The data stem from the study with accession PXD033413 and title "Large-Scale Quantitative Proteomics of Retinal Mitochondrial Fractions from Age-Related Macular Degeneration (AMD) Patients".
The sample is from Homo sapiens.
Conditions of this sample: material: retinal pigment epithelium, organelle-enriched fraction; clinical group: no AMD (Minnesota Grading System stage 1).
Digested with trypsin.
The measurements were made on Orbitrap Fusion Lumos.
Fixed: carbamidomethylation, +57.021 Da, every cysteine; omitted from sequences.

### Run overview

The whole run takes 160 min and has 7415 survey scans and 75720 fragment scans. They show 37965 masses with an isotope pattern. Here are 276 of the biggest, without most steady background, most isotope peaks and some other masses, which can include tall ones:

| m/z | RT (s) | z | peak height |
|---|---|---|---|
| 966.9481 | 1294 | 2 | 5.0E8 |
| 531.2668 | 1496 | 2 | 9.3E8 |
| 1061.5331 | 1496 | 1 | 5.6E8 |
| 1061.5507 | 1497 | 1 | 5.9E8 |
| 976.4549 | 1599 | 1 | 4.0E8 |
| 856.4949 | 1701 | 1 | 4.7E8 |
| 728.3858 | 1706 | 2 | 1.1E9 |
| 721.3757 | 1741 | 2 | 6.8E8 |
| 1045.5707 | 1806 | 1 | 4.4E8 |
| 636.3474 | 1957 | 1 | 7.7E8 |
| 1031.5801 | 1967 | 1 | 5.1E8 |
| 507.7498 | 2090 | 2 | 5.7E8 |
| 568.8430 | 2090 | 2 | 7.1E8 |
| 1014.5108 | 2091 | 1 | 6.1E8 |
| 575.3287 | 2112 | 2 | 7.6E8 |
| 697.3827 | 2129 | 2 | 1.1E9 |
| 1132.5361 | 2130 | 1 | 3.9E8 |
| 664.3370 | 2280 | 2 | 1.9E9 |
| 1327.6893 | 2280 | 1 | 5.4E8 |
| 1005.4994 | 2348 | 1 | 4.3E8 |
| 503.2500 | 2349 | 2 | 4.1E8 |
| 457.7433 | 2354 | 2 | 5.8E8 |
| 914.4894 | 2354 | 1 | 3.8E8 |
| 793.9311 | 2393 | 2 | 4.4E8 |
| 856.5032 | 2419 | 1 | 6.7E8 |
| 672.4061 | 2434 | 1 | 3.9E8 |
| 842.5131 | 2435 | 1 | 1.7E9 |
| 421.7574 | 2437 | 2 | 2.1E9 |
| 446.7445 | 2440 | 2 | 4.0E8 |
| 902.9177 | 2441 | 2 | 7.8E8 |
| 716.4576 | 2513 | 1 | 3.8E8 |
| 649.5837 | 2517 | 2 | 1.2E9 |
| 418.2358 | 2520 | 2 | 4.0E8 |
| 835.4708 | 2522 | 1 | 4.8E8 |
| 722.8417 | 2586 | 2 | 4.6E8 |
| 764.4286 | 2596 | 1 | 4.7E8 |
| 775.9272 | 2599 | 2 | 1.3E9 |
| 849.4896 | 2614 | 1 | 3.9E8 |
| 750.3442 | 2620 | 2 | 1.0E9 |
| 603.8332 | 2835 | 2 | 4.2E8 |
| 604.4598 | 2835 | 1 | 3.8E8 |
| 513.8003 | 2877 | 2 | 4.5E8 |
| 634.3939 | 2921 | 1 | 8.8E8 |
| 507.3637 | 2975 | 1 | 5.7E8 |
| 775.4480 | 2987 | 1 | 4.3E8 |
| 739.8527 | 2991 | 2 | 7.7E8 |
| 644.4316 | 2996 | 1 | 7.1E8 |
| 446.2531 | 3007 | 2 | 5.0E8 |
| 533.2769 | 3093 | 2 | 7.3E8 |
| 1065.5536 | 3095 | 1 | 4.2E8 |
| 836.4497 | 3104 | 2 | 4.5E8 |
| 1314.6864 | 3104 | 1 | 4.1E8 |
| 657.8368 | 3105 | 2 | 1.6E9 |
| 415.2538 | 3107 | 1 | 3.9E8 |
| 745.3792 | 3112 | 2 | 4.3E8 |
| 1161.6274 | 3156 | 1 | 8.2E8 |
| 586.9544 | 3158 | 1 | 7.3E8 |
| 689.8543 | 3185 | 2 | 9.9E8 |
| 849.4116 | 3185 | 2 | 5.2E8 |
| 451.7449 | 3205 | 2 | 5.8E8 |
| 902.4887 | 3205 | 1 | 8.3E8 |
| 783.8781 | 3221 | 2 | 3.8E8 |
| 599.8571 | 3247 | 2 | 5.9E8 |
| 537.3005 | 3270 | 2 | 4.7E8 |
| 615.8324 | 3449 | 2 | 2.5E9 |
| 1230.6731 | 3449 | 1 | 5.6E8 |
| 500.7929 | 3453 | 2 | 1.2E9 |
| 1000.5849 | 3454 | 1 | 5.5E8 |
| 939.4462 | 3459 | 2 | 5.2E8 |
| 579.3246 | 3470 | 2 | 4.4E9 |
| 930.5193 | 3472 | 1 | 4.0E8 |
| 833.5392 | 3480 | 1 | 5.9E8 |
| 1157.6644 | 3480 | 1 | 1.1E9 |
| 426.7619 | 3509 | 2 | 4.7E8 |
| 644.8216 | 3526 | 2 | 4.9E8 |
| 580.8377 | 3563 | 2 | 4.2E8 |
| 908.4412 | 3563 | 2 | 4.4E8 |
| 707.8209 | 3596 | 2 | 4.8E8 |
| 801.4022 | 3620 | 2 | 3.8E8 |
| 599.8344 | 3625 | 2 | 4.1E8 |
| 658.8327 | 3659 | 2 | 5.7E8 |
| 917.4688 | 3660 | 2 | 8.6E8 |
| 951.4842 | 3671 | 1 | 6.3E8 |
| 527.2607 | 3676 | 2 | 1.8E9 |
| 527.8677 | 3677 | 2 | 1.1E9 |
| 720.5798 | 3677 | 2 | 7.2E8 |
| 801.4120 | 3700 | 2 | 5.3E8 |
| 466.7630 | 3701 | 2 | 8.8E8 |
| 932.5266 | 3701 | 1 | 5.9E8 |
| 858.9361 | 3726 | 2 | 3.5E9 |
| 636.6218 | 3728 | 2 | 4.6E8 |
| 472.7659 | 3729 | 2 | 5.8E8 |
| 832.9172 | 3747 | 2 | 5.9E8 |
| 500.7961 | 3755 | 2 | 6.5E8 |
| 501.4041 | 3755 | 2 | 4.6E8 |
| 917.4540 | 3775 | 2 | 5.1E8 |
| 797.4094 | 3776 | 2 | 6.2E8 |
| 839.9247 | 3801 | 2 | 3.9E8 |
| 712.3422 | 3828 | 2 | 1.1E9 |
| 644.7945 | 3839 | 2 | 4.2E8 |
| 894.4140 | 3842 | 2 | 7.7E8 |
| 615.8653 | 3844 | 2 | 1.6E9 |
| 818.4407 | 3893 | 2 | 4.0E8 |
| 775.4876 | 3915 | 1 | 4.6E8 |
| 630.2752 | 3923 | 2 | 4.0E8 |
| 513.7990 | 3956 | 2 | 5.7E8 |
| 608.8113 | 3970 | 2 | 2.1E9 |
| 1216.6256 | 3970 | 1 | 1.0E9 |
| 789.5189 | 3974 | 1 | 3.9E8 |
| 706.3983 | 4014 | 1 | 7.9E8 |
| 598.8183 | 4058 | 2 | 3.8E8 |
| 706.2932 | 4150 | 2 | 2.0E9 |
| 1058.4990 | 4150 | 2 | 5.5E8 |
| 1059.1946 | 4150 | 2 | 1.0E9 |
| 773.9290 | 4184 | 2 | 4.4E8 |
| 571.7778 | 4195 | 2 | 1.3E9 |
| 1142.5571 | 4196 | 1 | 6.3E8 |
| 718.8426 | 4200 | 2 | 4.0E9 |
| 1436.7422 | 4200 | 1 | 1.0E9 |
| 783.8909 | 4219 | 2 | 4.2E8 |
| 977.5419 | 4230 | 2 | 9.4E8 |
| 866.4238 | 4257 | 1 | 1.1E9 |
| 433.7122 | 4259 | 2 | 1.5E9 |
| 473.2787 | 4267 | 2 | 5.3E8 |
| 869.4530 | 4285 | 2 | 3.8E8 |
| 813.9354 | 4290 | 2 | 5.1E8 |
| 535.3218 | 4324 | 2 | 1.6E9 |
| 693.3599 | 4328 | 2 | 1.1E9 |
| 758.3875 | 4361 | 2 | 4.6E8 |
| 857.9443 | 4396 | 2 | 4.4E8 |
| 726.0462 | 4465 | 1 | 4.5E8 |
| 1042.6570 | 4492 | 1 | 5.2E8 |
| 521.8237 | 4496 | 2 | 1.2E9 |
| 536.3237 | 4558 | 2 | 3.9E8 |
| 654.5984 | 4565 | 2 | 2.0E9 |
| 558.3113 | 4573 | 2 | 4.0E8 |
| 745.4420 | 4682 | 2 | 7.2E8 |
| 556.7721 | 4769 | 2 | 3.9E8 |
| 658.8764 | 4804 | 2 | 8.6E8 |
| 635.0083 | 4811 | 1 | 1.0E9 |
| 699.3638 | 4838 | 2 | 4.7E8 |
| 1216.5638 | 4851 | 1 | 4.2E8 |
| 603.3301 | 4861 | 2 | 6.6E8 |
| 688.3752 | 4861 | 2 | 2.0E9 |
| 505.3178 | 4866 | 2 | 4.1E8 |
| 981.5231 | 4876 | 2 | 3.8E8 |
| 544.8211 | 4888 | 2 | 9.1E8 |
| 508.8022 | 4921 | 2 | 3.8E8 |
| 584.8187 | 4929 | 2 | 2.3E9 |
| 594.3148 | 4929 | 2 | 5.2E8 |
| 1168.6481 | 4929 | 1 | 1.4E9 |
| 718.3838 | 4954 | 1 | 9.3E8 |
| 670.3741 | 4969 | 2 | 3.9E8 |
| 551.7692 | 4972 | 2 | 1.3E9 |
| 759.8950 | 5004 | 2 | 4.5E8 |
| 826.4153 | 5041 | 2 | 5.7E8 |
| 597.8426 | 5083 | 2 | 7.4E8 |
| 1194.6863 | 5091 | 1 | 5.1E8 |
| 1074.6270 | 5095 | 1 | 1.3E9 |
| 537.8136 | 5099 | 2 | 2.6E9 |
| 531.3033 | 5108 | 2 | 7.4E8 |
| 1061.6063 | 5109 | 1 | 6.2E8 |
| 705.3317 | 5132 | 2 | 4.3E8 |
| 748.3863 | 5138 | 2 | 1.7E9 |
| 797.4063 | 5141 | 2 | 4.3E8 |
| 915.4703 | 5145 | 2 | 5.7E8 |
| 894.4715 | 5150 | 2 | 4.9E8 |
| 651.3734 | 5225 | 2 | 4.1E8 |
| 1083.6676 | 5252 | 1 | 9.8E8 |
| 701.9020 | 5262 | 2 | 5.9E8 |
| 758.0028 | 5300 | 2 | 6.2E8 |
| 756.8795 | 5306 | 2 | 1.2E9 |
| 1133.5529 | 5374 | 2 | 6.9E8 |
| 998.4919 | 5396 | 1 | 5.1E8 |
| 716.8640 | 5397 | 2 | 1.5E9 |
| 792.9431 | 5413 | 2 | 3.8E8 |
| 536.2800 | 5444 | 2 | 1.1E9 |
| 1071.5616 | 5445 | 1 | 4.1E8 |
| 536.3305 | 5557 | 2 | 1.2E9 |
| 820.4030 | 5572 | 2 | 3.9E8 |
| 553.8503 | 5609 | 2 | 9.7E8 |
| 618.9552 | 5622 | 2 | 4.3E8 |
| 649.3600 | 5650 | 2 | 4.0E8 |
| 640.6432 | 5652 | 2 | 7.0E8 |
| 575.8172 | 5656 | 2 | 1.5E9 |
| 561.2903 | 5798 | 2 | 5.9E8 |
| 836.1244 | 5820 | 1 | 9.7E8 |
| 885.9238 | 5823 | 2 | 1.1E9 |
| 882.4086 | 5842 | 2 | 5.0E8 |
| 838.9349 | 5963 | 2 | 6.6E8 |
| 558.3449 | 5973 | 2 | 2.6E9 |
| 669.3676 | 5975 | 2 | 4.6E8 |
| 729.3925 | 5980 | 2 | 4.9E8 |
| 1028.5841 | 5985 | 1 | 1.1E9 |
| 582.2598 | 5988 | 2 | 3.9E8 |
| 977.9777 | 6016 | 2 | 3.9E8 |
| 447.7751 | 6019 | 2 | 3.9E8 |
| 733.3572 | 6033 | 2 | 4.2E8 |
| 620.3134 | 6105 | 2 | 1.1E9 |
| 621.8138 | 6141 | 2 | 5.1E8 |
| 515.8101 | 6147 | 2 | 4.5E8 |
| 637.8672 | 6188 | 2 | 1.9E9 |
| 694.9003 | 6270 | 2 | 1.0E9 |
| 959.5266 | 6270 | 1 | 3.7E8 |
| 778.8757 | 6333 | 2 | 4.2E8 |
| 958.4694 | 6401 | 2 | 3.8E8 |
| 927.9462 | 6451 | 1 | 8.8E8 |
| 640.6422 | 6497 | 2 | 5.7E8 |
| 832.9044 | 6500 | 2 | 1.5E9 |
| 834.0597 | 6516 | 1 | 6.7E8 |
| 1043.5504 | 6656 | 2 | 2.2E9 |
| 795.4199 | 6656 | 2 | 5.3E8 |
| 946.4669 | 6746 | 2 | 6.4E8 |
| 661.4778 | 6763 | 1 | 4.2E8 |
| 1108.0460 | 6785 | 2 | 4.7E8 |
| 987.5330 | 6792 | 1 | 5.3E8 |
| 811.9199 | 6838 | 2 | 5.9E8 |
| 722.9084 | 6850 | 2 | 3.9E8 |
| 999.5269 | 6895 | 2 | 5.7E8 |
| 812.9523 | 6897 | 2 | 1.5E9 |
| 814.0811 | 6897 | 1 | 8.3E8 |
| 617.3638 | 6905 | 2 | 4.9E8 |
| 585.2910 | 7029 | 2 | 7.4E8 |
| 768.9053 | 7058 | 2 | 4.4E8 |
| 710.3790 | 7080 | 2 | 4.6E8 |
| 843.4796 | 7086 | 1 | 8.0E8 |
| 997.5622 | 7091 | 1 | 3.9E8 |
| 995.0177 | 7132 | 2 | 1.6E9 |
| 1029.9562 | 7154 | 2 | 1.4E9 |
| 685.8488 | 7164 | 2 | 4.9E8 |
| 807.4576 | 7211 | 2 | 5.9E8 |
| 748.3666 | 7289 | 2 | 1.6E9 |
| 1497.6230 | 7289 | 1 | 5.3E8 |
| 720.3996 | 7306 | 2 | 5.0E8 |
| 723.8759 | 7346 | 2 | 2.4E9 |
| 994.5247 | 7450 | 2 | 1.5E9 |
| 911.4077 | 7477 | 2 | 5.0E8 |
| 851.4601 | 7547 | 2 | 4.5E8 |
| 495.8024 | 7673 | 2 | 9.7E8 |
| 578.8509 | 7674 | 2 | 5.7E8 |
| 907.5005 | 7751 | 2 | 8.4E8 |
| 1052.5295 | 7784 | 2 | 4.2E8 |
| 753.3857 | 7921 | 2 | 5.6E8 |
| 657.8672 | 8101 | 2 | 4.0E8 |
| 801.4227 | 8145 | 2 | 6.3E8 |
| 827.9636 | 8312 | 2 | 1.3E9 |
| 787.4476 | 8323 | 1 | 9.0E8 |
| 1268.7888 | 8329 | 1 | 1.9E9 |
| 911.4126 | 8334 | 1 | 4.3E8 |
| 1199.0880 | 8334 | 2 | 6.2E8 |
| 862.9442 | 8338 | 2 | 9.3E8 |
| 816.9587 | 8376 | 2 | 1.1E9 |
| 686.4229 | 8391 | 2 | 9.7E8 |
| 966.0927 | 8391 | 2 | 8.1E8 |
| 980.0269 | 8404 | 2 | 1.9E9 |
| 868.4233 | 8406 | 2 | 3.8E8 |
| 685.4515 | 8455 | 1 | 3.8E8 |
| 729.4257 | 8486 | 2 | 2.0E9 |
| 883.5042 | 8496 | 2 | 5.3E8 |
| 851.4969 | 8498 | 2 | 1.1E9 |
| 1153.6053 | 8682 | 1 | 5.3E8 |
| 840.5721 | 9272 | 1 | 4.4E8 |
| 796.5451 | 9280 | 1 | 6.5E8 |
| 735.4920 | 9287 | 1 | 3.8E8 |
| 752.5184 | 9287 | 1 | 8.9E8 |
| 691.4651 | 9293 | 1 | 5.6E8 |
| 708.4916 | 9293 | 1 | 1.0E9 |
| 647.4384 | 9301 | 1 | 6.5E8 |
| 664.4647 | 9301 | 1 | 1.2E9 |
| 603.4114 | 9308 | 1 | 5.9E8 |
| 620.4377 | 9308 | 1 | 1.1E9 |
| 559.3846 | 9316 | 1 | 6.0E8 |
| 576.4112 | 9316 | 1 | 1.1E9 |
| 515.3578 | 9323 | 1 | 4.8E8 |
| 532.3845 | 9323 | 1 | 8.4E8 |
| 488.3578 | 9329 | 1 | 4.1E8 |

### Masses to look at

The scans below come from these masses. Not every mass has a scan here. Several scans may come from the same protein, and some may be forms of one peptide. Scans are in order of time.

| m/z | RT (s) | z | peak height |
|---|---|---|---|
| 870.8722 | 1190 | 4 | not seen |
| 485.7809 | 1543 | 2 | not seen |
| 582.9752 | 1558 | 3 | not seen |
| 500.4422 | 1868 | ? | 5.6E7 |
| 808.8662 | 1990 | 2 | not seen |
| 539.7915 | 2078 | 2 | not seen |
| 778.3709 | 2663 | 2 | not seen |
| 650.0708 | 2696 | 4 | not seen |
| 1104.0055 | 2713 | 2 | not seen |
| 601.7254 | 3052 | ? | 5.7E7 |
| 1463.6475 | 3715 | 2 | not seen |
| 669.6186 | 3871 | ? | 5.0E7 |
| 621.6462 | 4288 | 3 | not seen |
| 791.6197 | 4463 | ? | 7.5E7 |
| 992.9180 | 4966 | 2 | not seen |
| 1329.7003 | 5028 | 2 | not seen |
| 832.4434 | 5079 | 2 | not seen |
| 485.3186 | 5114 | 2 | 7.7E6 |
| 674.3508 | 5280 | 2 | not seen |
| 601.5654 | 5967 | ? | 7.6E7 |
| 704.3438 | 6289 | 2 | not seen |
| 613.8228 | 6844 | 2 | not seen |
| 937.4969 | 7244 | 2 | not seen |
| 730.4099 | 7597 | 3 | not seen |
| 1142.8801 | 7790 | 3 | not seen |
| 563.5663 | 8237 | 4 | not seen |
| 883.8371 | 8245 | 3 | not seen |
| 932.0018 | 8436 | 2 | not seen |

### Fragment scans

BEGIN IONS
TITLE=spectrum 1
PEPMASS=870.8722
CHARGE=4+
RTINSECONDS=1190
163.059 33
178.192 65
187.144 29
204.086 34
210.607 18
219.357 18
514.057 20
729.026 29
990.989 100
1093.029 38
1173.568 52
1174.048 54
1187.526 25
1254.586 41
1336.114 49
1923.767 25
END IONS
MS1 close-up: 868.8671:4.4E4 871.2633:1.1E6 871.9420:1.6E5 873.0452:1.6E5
ID: unknown

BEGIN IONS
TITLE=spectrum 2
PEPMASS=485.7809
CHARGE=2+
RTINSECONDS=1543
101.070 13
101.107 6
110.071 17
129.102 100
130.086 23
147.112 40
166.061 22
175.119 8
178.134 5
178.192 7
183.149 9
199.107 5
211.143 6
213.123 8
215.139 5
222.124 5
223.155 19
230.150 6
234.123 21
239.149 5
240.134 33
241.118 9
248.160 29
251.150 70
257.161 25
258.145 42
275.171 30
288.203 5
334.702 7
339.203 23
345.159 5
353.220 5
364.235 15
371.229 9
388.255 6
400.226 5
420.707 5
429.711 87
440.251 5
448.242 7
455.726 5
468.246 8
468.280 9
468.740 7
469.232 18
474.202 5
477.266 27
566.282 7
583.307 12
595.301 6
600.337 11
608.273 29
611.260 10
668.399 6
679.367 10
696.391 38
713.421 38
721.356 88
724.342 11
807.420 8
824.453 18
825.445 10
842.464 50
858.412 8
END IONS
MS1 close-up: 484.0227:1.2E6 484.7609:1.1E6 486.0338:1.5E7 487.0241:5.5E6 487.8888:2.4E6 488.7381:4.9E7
ID: KDPEIIQK [0.98]
Protein: Usherin (USH2A, O75445)
Fragment annotation: 101.07 immonium Q, 101.11 a1, 129.10 y1-18, 130.09 y1-17, 147.11 y1, 257.16 y2-18, 258.15 y2-17, 275.17 y2, 371.23 y3-17, 388.26 y3, 477.27 precursor-17^2, 566.28 b5-17, 583.31 b5, 668.40 a6, 679.37 b6-17, 696.39 b6, 807.42 b7-17, 824.45 b7, 825.45 y7-17, 842.46 y7

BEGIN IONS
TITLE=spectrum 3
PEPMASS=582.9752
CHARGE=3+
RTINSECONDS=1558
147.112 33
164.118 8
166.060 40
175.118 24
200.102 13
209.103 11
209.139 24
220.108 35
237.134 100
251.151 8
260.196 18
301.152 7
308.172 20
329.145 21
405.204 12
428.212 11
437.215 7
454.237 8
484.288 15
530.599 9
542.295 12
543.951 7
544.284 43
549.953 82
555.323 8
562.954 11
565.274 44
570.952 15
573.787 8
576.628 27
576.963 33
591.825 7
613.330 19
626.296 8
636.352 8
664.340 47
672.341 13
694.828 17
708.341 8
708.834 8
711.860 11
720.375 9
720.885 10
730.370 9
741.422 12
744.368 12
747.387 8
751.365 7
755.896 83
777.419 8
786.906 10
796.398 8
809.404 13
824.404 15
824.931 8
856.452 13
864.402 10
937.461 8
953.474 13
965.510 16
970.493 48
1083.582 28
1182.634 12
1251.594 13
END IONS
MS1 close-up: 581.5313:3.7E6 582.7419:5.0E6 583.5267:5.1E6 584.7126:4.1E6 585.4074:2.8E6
ID: VHAEQVLNDKESHIK [0.99]
Protein: Melanoma inhibitory activity protein 2 (MIA2, Q96PC5)
Fragment annotation: 147.11 y1, 209.10 int HA, 209.14 a2, 237.13 b2, 251.15 int HI, 260.20 y2, 308.17 b3, 329.15 int AEQ, 428.21 int AEQV, 437.22 b4, 484.29 y4, 542.30 y9^2, 549.95 y14^3, 565.27 b5, 576.96 precursor-18^3, 591.83 y10^2, 613.33 y5, 664.34 b6, 711.86 y12-17^2, 720.38 y12^2, 741.42 y6, 744.37 b13^2, 747.39 y13-17^2, 755.90 y13^2, 777.42 b7, 856.45 y7, 953.47 y8-17, 970.49 y8, 1083.58 y9, 1182.63 y10

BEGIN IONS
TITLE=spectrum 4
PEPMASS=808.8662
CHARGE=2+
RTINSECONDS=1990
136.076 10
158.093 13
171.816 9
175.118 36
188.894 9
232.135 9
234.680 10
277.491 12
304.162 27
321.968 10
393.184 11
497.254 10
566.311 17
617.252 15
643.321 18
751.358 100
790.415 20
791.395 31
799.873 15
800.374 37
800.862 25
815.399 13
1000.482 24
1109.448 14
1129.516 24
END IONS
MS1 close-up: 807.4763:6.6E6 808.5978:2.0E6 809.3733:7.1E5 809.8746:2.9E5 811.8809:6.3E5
ID: DSEREGQGYSFVSR [0.99]
Protein: MAGUK p55 subfamily member 2 (MPP2, Q14168)
Fragment annotation: 136.08 immonium Y, 158.09 y1-17, 175.12 y1, 617.25 b5, 643.32 y11^2, 751.36 y13^2, 799.87 precursor-18^2, 815.40 y7, 1000.48 y9, 1109.45 b10, 1129.52 y10

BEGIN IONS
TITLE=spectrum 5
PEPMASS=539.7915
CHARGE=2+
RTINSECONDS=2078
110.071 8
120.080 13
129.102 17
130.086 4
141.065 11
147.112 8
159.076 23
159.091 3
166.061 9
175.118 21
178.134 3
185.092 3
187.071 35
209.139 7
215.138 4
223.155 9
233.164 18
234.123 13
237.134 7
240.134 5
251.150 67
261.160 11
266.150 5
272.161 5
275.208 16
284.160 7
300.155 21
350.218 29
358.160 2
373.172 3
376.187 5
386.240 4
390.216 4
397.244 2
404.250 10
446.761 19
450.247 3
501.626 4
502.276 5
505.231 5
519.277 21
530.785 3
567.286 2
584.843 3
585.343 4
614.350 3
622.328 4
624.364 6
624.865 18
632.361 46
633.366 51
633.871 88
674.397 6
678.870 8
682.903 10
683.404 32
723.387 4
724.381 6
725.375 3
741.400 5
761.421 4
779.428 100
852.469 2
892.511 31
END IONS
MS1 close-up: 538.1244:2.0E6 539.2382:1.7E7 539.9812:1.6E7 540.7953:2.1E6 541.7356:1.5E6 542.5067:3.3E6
ID: GEIFLDEKK [0.99]
Protein: Peroxiredoxin-like 2A (PRXL2A, Q9BRX8)
Fragment annotation: 120.08 immonium F, 129.10 y1-18, 130.09 y1-17, 147.11 y1, 159.08 a2, 187.07 b2, 233.16 int IF-28, 261.16 int IF, 272.16 a3, 275.21 y2, 300.16 b3, 358.16 int LDE, 373.17 int DEK, 376.19 int FLD, 386.24 y3-18, 390.22 y6^2, 404.25 y3, 446.76 y7^2, 502.28 y8-18^2, 505.23 int FLDE, 519.28 y4, 530.79 precursor-18^2, 614.35 y5-18, 632.36 y5, 761.42 y6-18, 779.43 y6, 892.51 y7

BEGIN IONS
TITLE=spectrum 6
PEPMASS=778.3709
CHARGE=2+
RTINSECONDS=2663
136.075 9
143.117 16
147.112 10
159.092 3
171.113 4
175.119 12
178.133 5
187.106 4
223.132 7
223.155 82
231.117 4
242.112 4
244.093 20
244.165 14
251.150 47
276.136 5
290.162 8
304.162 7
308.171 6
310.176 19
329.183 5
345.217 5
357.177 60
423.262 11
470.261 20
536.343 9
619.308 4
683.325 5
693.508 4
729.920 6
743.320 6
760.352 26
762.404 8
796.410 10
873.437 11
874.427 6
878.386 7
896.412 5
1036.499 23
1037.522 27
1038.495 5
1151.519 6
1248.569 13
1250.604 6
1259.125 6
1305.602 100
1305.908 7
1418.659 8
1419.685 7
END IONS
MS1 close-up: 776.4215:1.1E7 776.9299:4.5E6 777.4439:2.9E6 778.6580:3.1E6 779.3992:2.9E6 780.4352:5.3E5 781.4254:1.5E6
ID: HIGPDYIPTEEER [0.99]
Protein: OCIA domain-containing protein 1 (OCIAD1, Q9NX40)
Fragment annotation: 136.08 immonium Y, 143.12 int IG-28, 171.11 int IG, 175.12 y1, 223.16 a2, 251.15 b2, 290.16 b3-18, 304.16 y2, 308.17 b3, 683.33 b6, 743.32 y6-17, 760.35 y6, 796.41 b7, 873.44 y7, 1036.50 y8, 1151.52 y9, 1248.57 y10, 1305.60 y11, 1418.66 y12

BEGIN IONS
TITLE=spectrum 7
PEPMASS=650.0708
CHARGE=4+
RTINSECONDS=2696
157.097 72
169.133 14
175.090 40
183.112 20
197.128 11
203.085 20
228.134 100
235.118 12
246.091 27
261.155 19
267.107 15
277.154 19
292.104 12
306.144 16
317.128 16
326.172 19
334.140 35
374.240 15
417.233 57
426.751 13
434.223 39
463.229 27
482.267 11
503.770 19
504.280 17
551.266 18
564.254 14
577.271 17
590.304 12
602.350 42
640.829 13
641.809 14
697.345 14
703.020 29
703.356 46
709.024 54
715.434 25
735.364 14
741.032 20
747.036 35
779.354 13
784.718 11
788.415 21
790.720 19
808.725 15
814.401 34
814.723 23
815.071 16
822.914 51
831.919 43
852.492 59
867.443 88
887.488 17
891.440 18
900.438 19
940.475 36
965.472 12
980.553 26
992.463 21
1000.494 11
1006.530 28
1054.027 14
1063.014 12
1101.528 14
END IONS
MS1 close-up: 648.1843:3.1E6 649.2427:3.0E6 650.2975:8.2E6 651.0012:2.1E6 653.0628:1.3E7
ID: none found

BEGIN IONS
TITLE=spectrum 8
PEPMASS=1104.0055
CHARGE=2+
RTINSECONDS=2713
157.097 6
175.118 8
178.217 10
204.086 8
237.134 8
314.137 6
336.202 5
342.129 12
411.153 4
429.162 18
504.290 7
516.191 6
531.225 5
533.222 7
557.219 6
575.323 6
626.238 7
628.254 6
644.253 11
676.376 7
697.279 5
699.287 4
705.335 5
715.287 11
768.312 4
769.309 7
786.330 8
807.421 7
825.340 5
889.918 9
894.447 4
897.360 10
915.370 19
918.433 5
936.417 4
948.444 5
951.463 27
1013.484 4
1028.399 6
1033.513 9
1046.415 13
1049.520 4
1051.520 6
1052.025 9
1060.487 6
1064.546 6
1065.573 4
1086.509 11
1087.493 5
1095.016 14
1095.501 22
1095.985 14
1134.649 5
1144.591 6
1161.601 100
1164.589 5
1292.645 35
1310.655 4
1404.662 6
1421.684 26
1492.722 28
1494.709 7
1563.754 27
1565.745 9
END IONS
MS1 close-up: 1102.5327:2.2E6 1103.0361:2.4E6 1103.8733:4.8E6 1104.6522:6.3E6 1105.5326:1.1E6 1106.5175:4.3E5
ID: SPEDSQAAEMPIGSMTASNRK [0.99]
Protein: Zinc transporter ZIP12 (SLC39A12, Q504Y0)
Fragment annotation: 157.10 a2, 314.14 b3, 342.13 int PED, 411.15 b4-18, 429.16 b4, 504.29 y4, 516.19 b5, 557.22 int PEDSQ, 575.32 y5, 626.24 b6-18, 628.25 int PEDSQA, 644.25 b6, 676.38 y6, 697.28 b7-18, 715.29 b7, 768.31 b8-18, 769.31 b8-17, 786.33 b8, 807.42 y7, 889.92 y17^2, 894.45 y8, 897.36 b9-18, 915.37 b9, 951.46 y9, 1028.40 b10-18, 1046.42 b10, 1060.49 y20^2, 1064.55 y10, 1095.02 precursor-18^2, 1095.50 precursor-17^2, 1144.59 y11-17, 1161.60 y11, 1292.65 y12, 1404.66 y13-17, 1421.68 y13, 1492.72 y14, 1563.75 y15

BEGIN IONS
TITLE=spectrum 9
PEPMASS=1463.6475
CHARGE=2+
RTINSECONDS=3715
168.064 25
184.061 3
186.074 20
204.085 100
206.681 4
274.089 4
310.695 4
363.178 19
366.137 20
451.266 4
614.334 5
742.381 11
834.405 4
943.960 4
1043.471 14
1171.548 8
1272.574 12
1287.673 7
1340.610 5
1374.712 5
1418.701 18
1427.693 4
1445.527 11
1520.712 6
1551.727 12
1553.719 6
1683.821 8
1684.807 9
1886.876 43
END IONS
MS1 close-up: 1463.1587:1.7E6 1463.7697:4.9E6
ID: LANLTQGEDQYYLR carrying about 1241 Da of N-glycan of unsettled composition, taking the precursor as the M+1 isotope peak [0.90]
Protein: Clusterin (CLU, P10909)
Fragment annotation: 168.06 oxonium HexNAc-2H2O, 186.07 oxonium HexNAc-H2O, 204.09 oxonium HexNAc, 366.14 oxonium HexHexNAc, 451.27 y3, 614.33 y4, 742.38 y5, 943.96 Y1^2, 1043.47 y8, 1171.55 y9, 1272.57 y10, 1553.72 y13-17, 1683.82 Y0, 1886.88 Y1

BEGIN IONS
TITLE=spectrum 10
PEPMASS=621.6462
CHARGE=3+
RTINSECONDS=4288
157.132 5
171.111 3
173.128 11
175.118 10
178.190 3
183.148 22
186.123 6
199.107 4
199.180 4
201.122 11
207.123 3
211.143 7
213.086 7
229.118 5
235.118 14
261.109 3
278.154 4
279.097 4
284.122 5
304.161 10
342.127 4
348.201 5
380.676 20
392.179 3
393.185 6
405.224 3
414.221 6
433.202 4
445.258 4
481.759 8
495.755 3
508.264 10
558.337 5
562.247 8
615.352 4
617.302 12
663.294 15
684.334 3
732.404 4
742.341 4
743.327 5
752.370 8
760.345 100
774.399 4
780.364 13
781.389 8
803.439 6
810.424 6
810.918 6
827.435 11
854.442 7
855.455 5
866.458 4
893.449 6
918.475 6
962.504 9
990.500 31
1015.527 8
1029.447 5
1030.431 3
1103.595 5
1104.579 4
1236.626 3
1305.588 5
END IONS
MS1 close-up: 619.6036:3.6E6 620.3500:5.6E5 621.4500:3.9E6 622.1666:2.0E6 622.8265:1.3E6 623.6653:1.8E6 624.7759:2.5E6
Compared with scan 6, the neutral mass is about 307.19 Da heavier. Shared peaks include that scan's y1, y2, y6 and y11. Moved by the same mass: scan 6's b2 to 558.34 (b5 here), b3 to 615.35 (b6 here), b6 to 990.50 (b9 here), b7 to 1103.60 (b10 here).
ID: PIPHIGPDYIPTEEER [0.99]
Protein: OCIA domain-containing protein 1 (OCIAD1, Q9NX40)
Fragment annotation: 171.11 int IG, 175.12 y1, 183.15 a2, 199.11 int PT, 207.12 int PH-28, 211.14 b2, 213.09 int PD, 235.12 int PH, 279.10 int DY, 304.16 y2, 348.20 int IPH, 380.68 y6^2, 392.18 int DYI, 405.22 b8-18^2, 414.22 b8^2, 433.20 y3, 445.26 b4, 495.76 b9^2, 558.34 b5, 562.25 y4, 615.35 b6, 617.30 int PHIGPD, 663.29 y5, 742.34 y6-18, 743.33 y6-17, 760.35 y6, 827.44 b8, 962.50 a9, 990.50 b9, 1103.60 b10, 1305.59 y11

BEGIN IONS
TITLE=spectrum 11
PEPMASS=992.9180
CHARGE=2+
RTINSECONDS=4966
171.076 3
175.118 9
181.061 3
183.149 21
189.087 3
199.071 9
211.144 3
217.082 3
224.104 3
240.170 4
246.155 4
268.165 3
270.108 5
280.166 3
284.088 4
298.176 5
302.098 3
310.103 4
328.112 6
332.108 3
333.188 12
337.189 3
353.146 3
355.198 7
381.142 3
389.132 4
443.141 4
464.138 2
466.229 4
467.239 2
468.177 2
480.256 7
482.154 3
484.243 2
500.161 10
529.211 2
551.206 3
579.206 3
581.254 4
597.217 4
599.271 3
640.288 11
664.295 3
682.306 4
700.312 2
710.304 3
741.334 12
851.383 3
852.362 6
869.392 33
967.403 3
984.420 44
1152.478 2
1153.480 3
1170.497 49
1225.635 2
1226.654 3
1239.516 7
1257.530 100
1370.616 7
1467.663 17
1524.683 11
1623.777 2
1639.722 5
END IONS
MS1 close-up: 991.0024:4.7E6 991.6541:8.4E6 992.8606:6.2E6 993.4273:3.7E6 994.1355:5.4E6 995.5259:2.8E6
ID: unknown

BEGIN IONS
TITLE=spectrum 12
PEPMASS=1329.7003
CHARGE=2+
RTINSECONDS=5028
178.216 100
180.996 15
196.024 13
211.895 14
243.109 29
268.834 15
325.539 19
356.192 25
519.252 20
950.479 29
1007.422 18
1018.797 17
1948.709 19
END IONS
ID: NQIYIQLSEVDKTKEELTEHIK [0.60]
Protein: Melanoma inhibitory activity protein 2 (MIA2, Q96PC5) (or a close relative), if the peptide is right
Fragment annotation: 243.11 b2, 356.19 b3, 519.25 b4

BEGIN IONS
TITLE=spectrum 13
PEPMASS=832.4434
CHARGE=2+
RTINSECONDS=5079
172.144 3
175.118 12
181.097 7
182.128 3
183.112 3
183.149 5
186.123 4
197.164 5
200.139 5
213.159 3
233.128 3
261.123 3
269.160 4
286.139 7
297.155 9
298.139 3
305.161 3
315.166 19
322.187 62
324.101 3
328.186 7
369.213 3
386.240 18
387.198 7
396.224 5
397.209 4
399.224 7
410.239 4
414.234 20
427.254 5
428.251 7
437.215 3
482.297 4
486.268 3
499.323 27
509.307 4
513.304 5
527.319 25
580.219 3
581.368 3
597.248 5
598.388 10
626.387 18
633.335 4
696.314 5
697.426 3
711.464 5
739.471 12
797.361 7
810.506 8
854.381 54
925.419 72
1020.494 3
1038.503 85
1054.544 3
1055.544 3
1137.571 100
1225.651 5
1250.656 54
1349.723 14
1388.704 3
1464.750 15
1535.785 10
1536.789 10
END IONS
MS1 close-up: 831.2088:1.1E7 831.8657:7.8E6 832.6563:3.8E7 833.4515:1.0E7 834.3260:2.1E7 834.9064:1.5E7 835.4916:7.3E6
ID: KADVIVLAGTVCDFR [0.99]
Protein: 2-hydroxyacyl-CoA lyase 2 (ILVBL, A1L0T0)
Fragment annotation: 172.14 a2, 175.12 y1, 182.13 b2-18, 183.11 b2-17, 200.14 b2, 213.16 int VI, 286.14 int ADV, 297.16 b3-18, 298.14 b3-17, 305.16 y2-17, 315.17 b3, 322.19 y2, 328.19 int DVI, 386.24 a4, 396.22 b4-18, 397.21 b4-17, 399.22 int ADVI, 414.23 b4, 427.25 int DVIV, 437.22 y3, 499.32 a5, 509.31 b5-18, 527.32 b5, 580.22 y4-17, 597.25 y4, 598.39 a6, 626.39 b6, 696.31 y5, 739.47 b7, 797.36 y6, 810.51 b8, 854.38 y7, 925.42 y8, 1020.49 y9-18, 1038.50 y9, 1137.57 y10, 1250.66 y11, 1349.72 y12, 1464.75 y13, 1535.79 y14, 1536.79 y14 M+1
Apparently also in the isolation window: YCGKPYTYAYGLGLNHFVPDR, 3+, precursor 831.06. Ions: 324.10 b2, 387.20 y3, 486.27 y4, 633.34 y5, 1054.54 y9

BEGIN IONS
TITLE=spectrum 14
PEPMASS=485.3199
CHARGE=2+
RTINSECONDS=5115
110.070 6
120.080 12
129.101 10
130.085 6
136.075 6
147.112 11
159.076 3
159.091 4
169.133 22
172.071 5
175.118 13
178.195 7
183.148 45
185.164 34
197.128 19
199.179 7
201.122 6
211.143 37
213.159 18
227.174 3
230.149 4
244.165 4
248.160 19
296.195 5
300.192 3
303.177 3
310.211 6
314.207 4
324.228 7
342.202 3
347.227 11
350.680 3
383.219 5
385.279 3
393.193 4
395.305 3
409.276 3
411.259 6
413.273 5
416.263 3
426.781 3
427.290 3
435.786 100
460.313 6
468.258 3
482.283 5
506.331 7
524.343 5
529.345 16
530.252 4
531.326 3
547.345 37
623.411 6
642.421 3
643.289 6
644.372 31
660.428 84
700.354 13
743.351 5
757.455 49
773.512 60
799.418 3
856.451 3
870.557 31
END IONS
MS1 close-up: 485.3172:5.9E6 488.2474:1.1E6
ID: VPLISIVTK [0.99]
Protein: Cytochrome P450 2U1 (CYP2U1, Q7Z449)
Fragment annotation: 129.10 y1-18, 130.09 y1-17, 147.11 y1, 169.13 a2, 183.15 int PL-28, 185.16 int IV-28, 197.13 b2, 199.18 int LI-28, 201.12 int IS, 211.14 int PL, 213.16 int IV, 227.17 int LI, 230.15 y2-18, 248.16 y2, 296.20 int LIS-18, 300.19 int SIV, 310.21 b3, 314.21 int LIS, 324.23 int PLI, 347.23 y3, 411.26 int PLIS, 413.27 int ISIV, 426.78 y8-18^2, 427.29 int LISI, 435.79 y8^2, 460.31 y4, 524.34 int PLISI, 547.35 y5, 623.41 b6, 642.42 y6-18, 660.43 y6, 773.51 y7, 870.56 y8

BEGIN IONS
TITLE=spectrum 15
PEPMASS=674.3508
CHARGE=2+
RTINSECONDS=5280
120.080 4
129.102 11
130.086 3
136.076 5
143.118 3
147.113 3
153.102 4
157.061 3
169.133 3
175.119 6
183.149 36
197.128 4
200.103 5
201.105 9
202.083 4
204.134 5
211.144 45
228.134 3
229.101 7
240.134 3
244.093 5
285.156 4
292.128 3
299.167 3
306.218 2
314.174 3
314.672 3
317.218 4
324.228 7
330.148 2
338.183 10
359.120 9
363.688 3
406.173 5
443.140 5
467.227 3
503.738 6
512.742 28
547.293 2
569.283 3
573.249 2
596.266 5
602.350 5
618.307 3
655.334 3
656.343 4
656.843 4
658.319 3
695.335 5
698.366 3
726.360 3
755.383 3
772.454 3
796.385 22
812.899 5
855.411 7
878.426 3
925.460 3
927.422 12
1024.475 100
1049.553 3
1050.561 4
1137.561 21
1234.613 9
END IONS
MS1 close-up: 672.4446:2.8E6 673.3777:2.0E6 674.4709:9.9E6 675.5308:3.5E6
ID: IPLPMTVEEYR [0.99]
Protein: Membrane-associated phosphatidylinositol transfer protein 2 (PITPNM2, Q9BZ72)
Fragment annotation: 136.08 immonium Y, 175.12 y1, 183.15 a2, 201.11 int PM-28, 211.14 b2, 229.10 int PM, 306.22 b3-18, 324.23 b3, 330.15 int PMT, 338.18 y2, 467.23 y3, 503.74 y8-18^2, 512.74 y8^2, 569.28 y9^2, 596.27 y4, 695.34 y5, 796.39 y6, 927.42 y7, 1024.48 y8, 1137.56 y9, 1234.61 y10

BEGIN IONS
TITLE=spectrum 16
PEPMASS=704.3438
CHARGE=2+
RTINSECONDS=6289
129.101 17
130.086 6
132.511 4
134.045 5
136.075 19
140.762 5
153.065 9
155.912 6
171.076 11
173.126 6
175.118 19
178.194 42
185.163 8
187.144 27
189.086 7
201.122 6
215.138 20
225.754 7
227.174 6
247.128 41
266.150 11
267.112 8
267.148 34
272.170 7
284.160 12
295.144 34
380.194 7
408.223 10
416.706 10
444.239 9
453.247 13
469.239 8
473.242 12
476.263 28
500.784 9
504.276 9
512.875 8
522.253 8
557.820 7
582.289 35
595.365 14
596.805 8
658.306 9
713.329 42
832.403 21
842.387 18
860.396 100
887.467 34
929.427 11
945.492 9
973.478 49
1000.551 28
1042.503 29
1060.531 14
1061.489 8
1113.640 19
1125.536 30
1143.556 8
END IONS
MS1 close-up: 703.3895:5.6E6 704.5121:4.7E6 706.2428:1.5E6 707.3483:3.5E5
ID: TTIHEMFLSTLD [0.99]
Protein: Acyl-coenzyme A thioesterase 9, mitochondrial (ACOT9, Q9Y305)
Fragment annotation: 134.05 y1, 247.13 y2, 380.19 int IHE, 453.25 b4, 582.29 b5, 713.33 b6, 832.40 a7, 842.39 b7-18, 860.40 b7, 945.49 a8, 973.48 b8, 1042.50 b9-18, 1143.56 b10-18

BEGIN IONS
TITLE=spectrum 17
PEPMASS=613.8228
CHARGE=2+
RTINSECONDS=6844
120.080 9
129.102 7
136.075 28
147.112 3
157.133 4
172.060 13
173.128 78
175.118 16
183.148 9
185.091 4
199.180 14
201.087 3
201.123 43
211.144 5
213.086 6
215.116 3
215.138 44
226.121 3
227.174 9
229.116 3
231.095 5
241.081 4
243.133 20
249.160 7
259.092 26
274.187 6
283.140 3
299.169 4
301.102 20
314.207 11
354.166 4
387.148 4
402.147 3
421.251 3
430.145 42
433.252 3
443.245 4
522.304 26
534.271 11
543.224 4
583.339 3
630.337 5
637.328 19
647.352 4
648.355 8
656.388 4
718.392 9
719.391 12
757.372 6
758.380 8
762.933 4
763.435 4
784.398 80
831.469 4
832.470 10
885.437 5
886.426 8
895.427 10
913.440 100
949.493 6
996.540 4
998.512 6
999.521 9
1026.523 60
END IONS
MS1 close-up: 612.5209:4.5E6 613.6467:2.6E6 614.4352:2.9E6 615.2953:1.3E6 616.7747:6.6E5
ID: SLIEFDTFVR [0.99]
Protein: 2-hydroxyacyl-CoA lyase 2 (ILVBL, A1L0T0)
Fragment annotation: 120.08 immonium F, 173.13 a2, 175.12 y1, 199.18 int LI-28, 201.12 b2, 215.14 int IE-28, 227.17 int LI, 243.13 int IE, 274.19 y2, 314.21 b3, 421.25 y3, 443.25 b4, 522.30 y4, 637.33 y5, 784.40 y6, 895.43 y7-18, 913.44 y7, 1026.52 y8

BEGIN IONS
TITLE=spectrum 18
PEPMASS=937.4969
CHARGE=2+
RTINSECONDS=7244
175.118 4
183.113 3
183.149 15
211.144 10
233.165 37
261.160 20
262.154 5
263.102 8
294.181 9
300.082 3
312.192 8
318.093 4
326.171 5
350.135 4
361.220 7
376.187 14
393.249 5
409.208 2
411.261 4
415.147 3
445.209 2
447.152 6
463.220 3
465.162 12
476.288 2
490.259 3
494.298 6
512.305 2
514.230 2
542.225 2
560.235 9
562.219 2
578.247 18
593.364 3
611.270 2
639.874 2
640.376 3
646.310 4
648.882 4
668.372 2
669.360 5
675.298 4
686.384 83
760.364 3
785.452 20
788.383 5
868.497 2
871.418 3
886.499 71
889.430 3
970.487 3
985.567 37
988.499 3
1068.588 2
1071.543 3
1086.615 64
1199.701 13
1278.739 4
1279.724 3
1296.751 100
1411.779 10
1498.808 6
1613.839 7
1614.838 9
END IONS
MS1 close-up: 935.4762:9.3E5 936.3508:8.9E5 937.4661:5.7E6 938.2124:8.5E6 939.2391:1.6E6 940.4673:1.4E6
ID: LFDSDPITVTVPVEVSR [0.99]
Protein: Clusterin (CLU, P10909)
Fragment annotation: 175.12 y1, 183.15 int PI-28, 211.14 int PI, 233.17 a2, 261.16 b2, 262.15 y2, 263.10 int FD, 294.18 int PIT-18, 300.08 int DSD-18, 312.19 int PIT, 318.09 int DSD, 326.17 int DPI, 350.14 int FDS, 361.22 y3, 376.19 b3, 411.26 int PITV, 415.15 int DSDP, 445.21 b4-18, 463.22 b4, 465.16 int FDSD, 490.26 y4, 512.31 int PITVT, 560.24 b5-18, 578.25 b5, 639.87 y12-18^2, 640.38 y12-18^2 M+1, 648.88 y12^2, 668.37 y6-18, 669.36 y6-17, 675.30 b6, 686.38 y6, 785.45 y7, 788.38 b7, 868.50 y8-18, 871.42 b8-18, 886.50 y8, 889.43 b8, 970.49 b9-18, 985.57 y9, 988.50 b9, 1071.54 b10-18, 1086.62 y10, 1199.70 y11, 1278.74 y12-18, 1279.72 y12-17, 1296.75 y12, 1411.78 y13, 1498.81 y14, 1613.84 y15, 1614.84 y15 M+1

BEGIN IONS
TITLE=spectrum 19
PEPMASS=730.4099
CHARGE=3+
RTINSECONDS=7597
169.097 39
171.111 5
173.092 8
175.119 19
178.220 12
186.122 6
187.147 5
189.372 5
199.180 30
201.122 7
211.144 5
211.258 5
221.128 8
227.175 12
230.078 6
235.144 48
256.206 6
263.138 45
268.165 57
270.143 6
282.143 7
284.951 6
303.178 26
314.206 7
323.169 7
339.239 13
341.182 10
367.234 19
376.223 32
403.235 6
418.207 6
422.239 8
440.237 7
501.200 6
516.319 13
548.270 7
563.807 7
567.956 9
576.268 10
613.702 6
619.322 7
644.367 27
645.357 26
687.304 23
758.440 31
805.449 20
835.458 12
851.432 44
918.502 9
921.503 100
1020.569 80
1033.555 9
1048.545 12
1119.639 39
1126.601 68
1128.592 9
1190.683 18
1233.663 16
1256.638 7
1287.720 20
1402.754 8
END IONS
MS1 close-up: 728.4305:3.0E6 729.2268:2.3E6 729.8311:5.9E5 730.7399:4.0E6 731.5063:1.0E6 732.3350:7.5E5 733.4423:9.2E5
ID: not identified

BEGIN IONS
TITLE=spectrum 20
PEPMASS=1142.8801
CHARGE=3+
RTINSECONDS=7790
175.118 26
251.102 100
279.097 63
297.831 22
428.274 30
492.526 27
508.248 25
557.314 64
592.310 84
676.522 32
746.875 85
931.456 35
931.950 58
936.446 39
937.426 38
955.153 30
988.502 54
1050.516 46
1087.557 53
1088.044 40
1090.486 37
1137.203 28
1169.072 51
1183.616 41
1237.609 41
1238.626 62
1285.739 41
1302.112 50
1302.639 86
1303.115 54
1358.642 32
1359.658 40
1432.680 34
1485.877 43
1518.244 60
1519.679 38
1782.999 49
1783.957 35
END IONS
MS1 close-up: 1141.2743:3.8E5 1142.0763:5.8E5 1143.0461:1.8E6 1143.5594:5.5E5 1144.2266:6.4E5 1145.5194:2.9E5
ID: DYLGDFIEHYAQLGPSQPPDLAQAQDEPRR [0.90]
Protein: Transcriptional activator protein Pur-alpha (PURA, Q00577)
Fragment annotation: 175.12 y1, 251.10 a2, 279.10 b2, 428.27 y3, 557.31 y4, 592.31 y10^2, 746.88 y13^2, 931.46 y17^2, 931.95 y17^2 M+1, 1087.56 y20^2, 1090.49 b9, 1137.20 precursor-17^3, 1169.07 y21^2, 1183.62 y10, 1237.61 y22^2, 1302.11 y23^2, 1518.24 y27^2

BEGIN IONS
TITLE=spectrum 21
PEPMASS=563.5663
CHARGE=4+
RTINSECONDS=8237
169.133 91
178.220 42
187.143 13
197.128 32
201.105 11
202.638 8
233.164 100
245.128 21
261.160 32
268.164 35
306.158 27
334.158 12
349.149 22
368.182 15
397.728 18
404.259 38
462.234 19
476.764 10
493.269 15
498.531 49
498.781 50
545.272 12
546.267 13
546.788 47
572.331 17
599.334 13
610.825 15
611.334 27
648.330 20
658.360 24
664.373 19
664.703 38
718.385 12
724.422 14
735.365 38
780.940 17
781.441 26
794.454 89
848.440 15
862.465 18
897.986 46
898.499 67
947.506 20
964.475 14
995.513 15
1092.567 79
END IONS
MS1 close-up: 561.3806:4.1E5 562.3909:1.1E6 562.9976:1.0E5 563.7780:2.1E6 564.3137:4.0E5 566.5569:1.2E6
ID: LFPVAYNLIKPFLSEDTRK [0.99]
Protein: SEC14-like protein 2 (SEC14L2, O76054)
Fragment annotation: 202.64 y3^2, 233.16 a2, 261.16 b2, 268.16 int PVA, 349.15 int AYN, 368.18 y6^2, 404.26 y3, 462.23 int AYNL, 498.53 y17^4, 498.78 y17^4 M+1, 545.27 int PVAYN, 546.79 y9^2, 610.83 y10^2, 648.33 y5, 658.36 y11-18^2, 664.37 y17^3, 664.70 y17^3 M+1, 735.37 y6, 780.94 y13^2, 781.44 y13^2 M+1, 848.44 y7, 862.47 y14^2, 897.99 y15^2, 995.51 y8, 1092.57 y9

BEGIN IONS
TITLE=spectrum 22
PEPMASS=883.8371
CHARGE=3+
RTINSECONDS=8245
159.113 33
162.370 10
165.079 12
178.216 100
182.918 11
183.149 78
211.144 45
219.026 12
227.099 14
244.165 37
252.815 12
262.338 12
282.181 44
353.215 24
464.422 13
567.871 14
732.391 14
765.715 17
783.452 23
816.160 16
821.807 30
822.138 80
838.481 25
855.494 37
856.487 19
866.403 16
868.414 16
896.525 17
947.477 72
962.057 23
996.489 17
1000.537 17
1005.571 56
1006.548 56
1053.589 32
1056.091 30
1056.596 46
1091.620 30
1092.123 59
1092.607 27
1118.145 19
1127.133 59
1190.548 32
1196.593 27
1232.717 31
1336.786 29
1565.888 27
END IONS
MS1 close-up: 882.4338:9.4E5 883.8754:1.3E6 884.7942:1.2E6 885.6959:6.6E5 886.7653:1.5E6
ID: SVPLAATSMLITQGLISKGILSSHPK [0.90]
Protein: OCIA domain-containing protein 1 (OCIAD1, Q9NX40)
Fragment annotation: 159.11 a2, 244.17 y2, 282.18 int PLA, 353.22 int PLAA, 783.45 y15^2, 838.48 y8, 896.53 y17^2, 962.06 y18^2, 1005.57 y19^2, 1053.59 y10, 1056.09 y20^2, 1056.60 y20^2 M+1, 1091.62 b22^2, 1092.12 b22^2 M+1, 1127.13 y22^2, 1336.79 y13, 1565.89 y15

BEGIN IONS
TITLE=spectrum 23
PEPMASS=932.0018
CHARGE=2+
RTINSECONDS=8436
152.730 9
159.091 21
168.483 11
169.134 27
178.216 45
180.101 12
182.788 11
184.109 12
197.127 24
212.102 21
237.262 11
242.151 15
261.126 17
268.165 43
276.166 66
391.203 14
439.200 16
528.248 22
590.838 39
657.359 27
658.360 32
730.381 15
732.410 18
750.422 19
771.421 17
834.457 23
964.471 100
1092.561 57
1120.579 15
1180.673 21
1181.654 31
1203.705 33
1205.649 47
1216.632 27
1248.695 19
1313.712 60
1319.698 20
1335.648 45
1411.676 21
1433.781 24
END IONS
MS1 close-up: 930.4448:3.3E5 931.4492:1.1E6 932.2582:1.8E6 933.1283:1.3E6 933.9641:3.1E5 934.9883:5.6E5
ID: PVAYNLIKPFLSEDTR [0.90]
Protein: SEC14-like protein 2 (SEC14L2, O76054)
Fragment annotation: 169.13 a2, 197.13 b2, 268.17 b3, 276.17 y2, 528.25 b5-17, 658.36 b6, 964.47 y8, 1092.56 y9, 1205.65 y10

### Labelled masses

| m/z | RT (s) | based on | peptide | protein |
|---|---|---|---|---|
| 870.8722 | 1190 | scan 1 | not assigned | - |
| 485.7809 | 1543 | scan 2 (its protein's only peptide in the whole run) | KDPEIIQK | USH2A (rests on one peptide) |
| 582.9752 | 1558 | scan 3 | VHAEQVLNDKESHIK | MIA2 |
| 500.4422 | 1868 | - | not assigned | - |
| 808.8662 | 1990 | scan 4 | DSEREGQGYSFVSR | MPP2 |
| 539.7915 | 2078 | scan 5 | GEIFLDEKK | PRXL2A |
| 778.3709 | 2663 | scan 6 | HIGPDYIPTEEER | OCIAD1 |
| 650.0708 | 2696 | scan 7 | not assigned | - |
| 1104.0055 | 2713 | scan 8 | SPEDSQAAEMPIGSMTASNRK | SLC39A12 |
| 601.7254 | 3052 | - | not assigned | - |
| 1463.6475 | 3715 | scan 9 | LANLTQGEDQYYLR, glycosylated (about 1241 Da of glycan, composition uncertain), taking the precursor as the M+1 isotope peak | CLU |
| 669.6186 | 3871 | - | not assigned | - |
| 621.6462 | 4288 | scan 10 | PIPHIGPDYIPTEEER | OCIAD1 |
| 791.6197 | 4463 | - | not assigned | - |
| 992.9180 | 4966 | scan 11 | not assigned | - |
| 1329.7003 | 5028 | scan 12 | NQIYIQLSEVDKTKEELTEHIK (uncertain) | MIA2 (or a close relative), if the peptide is right |
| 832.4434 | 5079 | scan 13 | KADVIVLAGTVCDFR | ILVBL |
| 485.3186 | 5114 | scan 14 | VPLISIVTK | CYP2U1 |
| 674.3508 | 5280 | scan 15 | IPLPMTVEEYR | PITPNM2 |
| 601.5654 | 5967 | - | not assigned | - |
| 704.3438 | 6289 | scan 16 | TTIHEMFLSTLD | ACOT9 |
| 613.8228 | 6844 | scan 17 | SLIEFDTFVR | ILVBL |
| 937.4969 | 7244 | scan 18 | LFDSDPITVTVPVEVSR | CLU |
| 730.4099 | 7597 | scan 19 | not assigned | - |
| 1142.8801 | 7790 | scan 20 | DYLGDFIEHYAQLGPSQPPDLAQAQDEPRR | PURA |
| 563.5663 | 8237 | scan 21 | LFPVAYNLIKPFLSEDTRK | SEC14L2 |
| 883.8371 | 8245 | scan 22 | SVPLAATSMLITQGLISKGILSSHPK | OCIAD1 |
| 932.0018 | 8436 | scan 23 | PVAYNLIKPFLSEDTR | SEC14L2 |

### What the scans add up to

- Scans 6, 10 and 22: 3 peptides of OCIA domain-containing protein 1 (OCIAD1, Q9NX40). These scans cover residues 17-32 and 47-72 of its 245 residues.
- Scans 9 and 18: 2 peptides of Clusterin (CLU, P10909). These scans cover residues 372-385 and 409-425 of its 449 residues.
- Scans 13 and 17: 2 peptides of 2-hydroxyacyl-CoA lyase 2 (ILVBL, A1L0T0). These scans cover residues 343-357 and 527-536 of its 632 residues.
- Scans 21 and 23: 2 peptides of SEC14-like protein 2 (SEC14L2, O76054). These scans cover residues 197-215 of its 403 residues.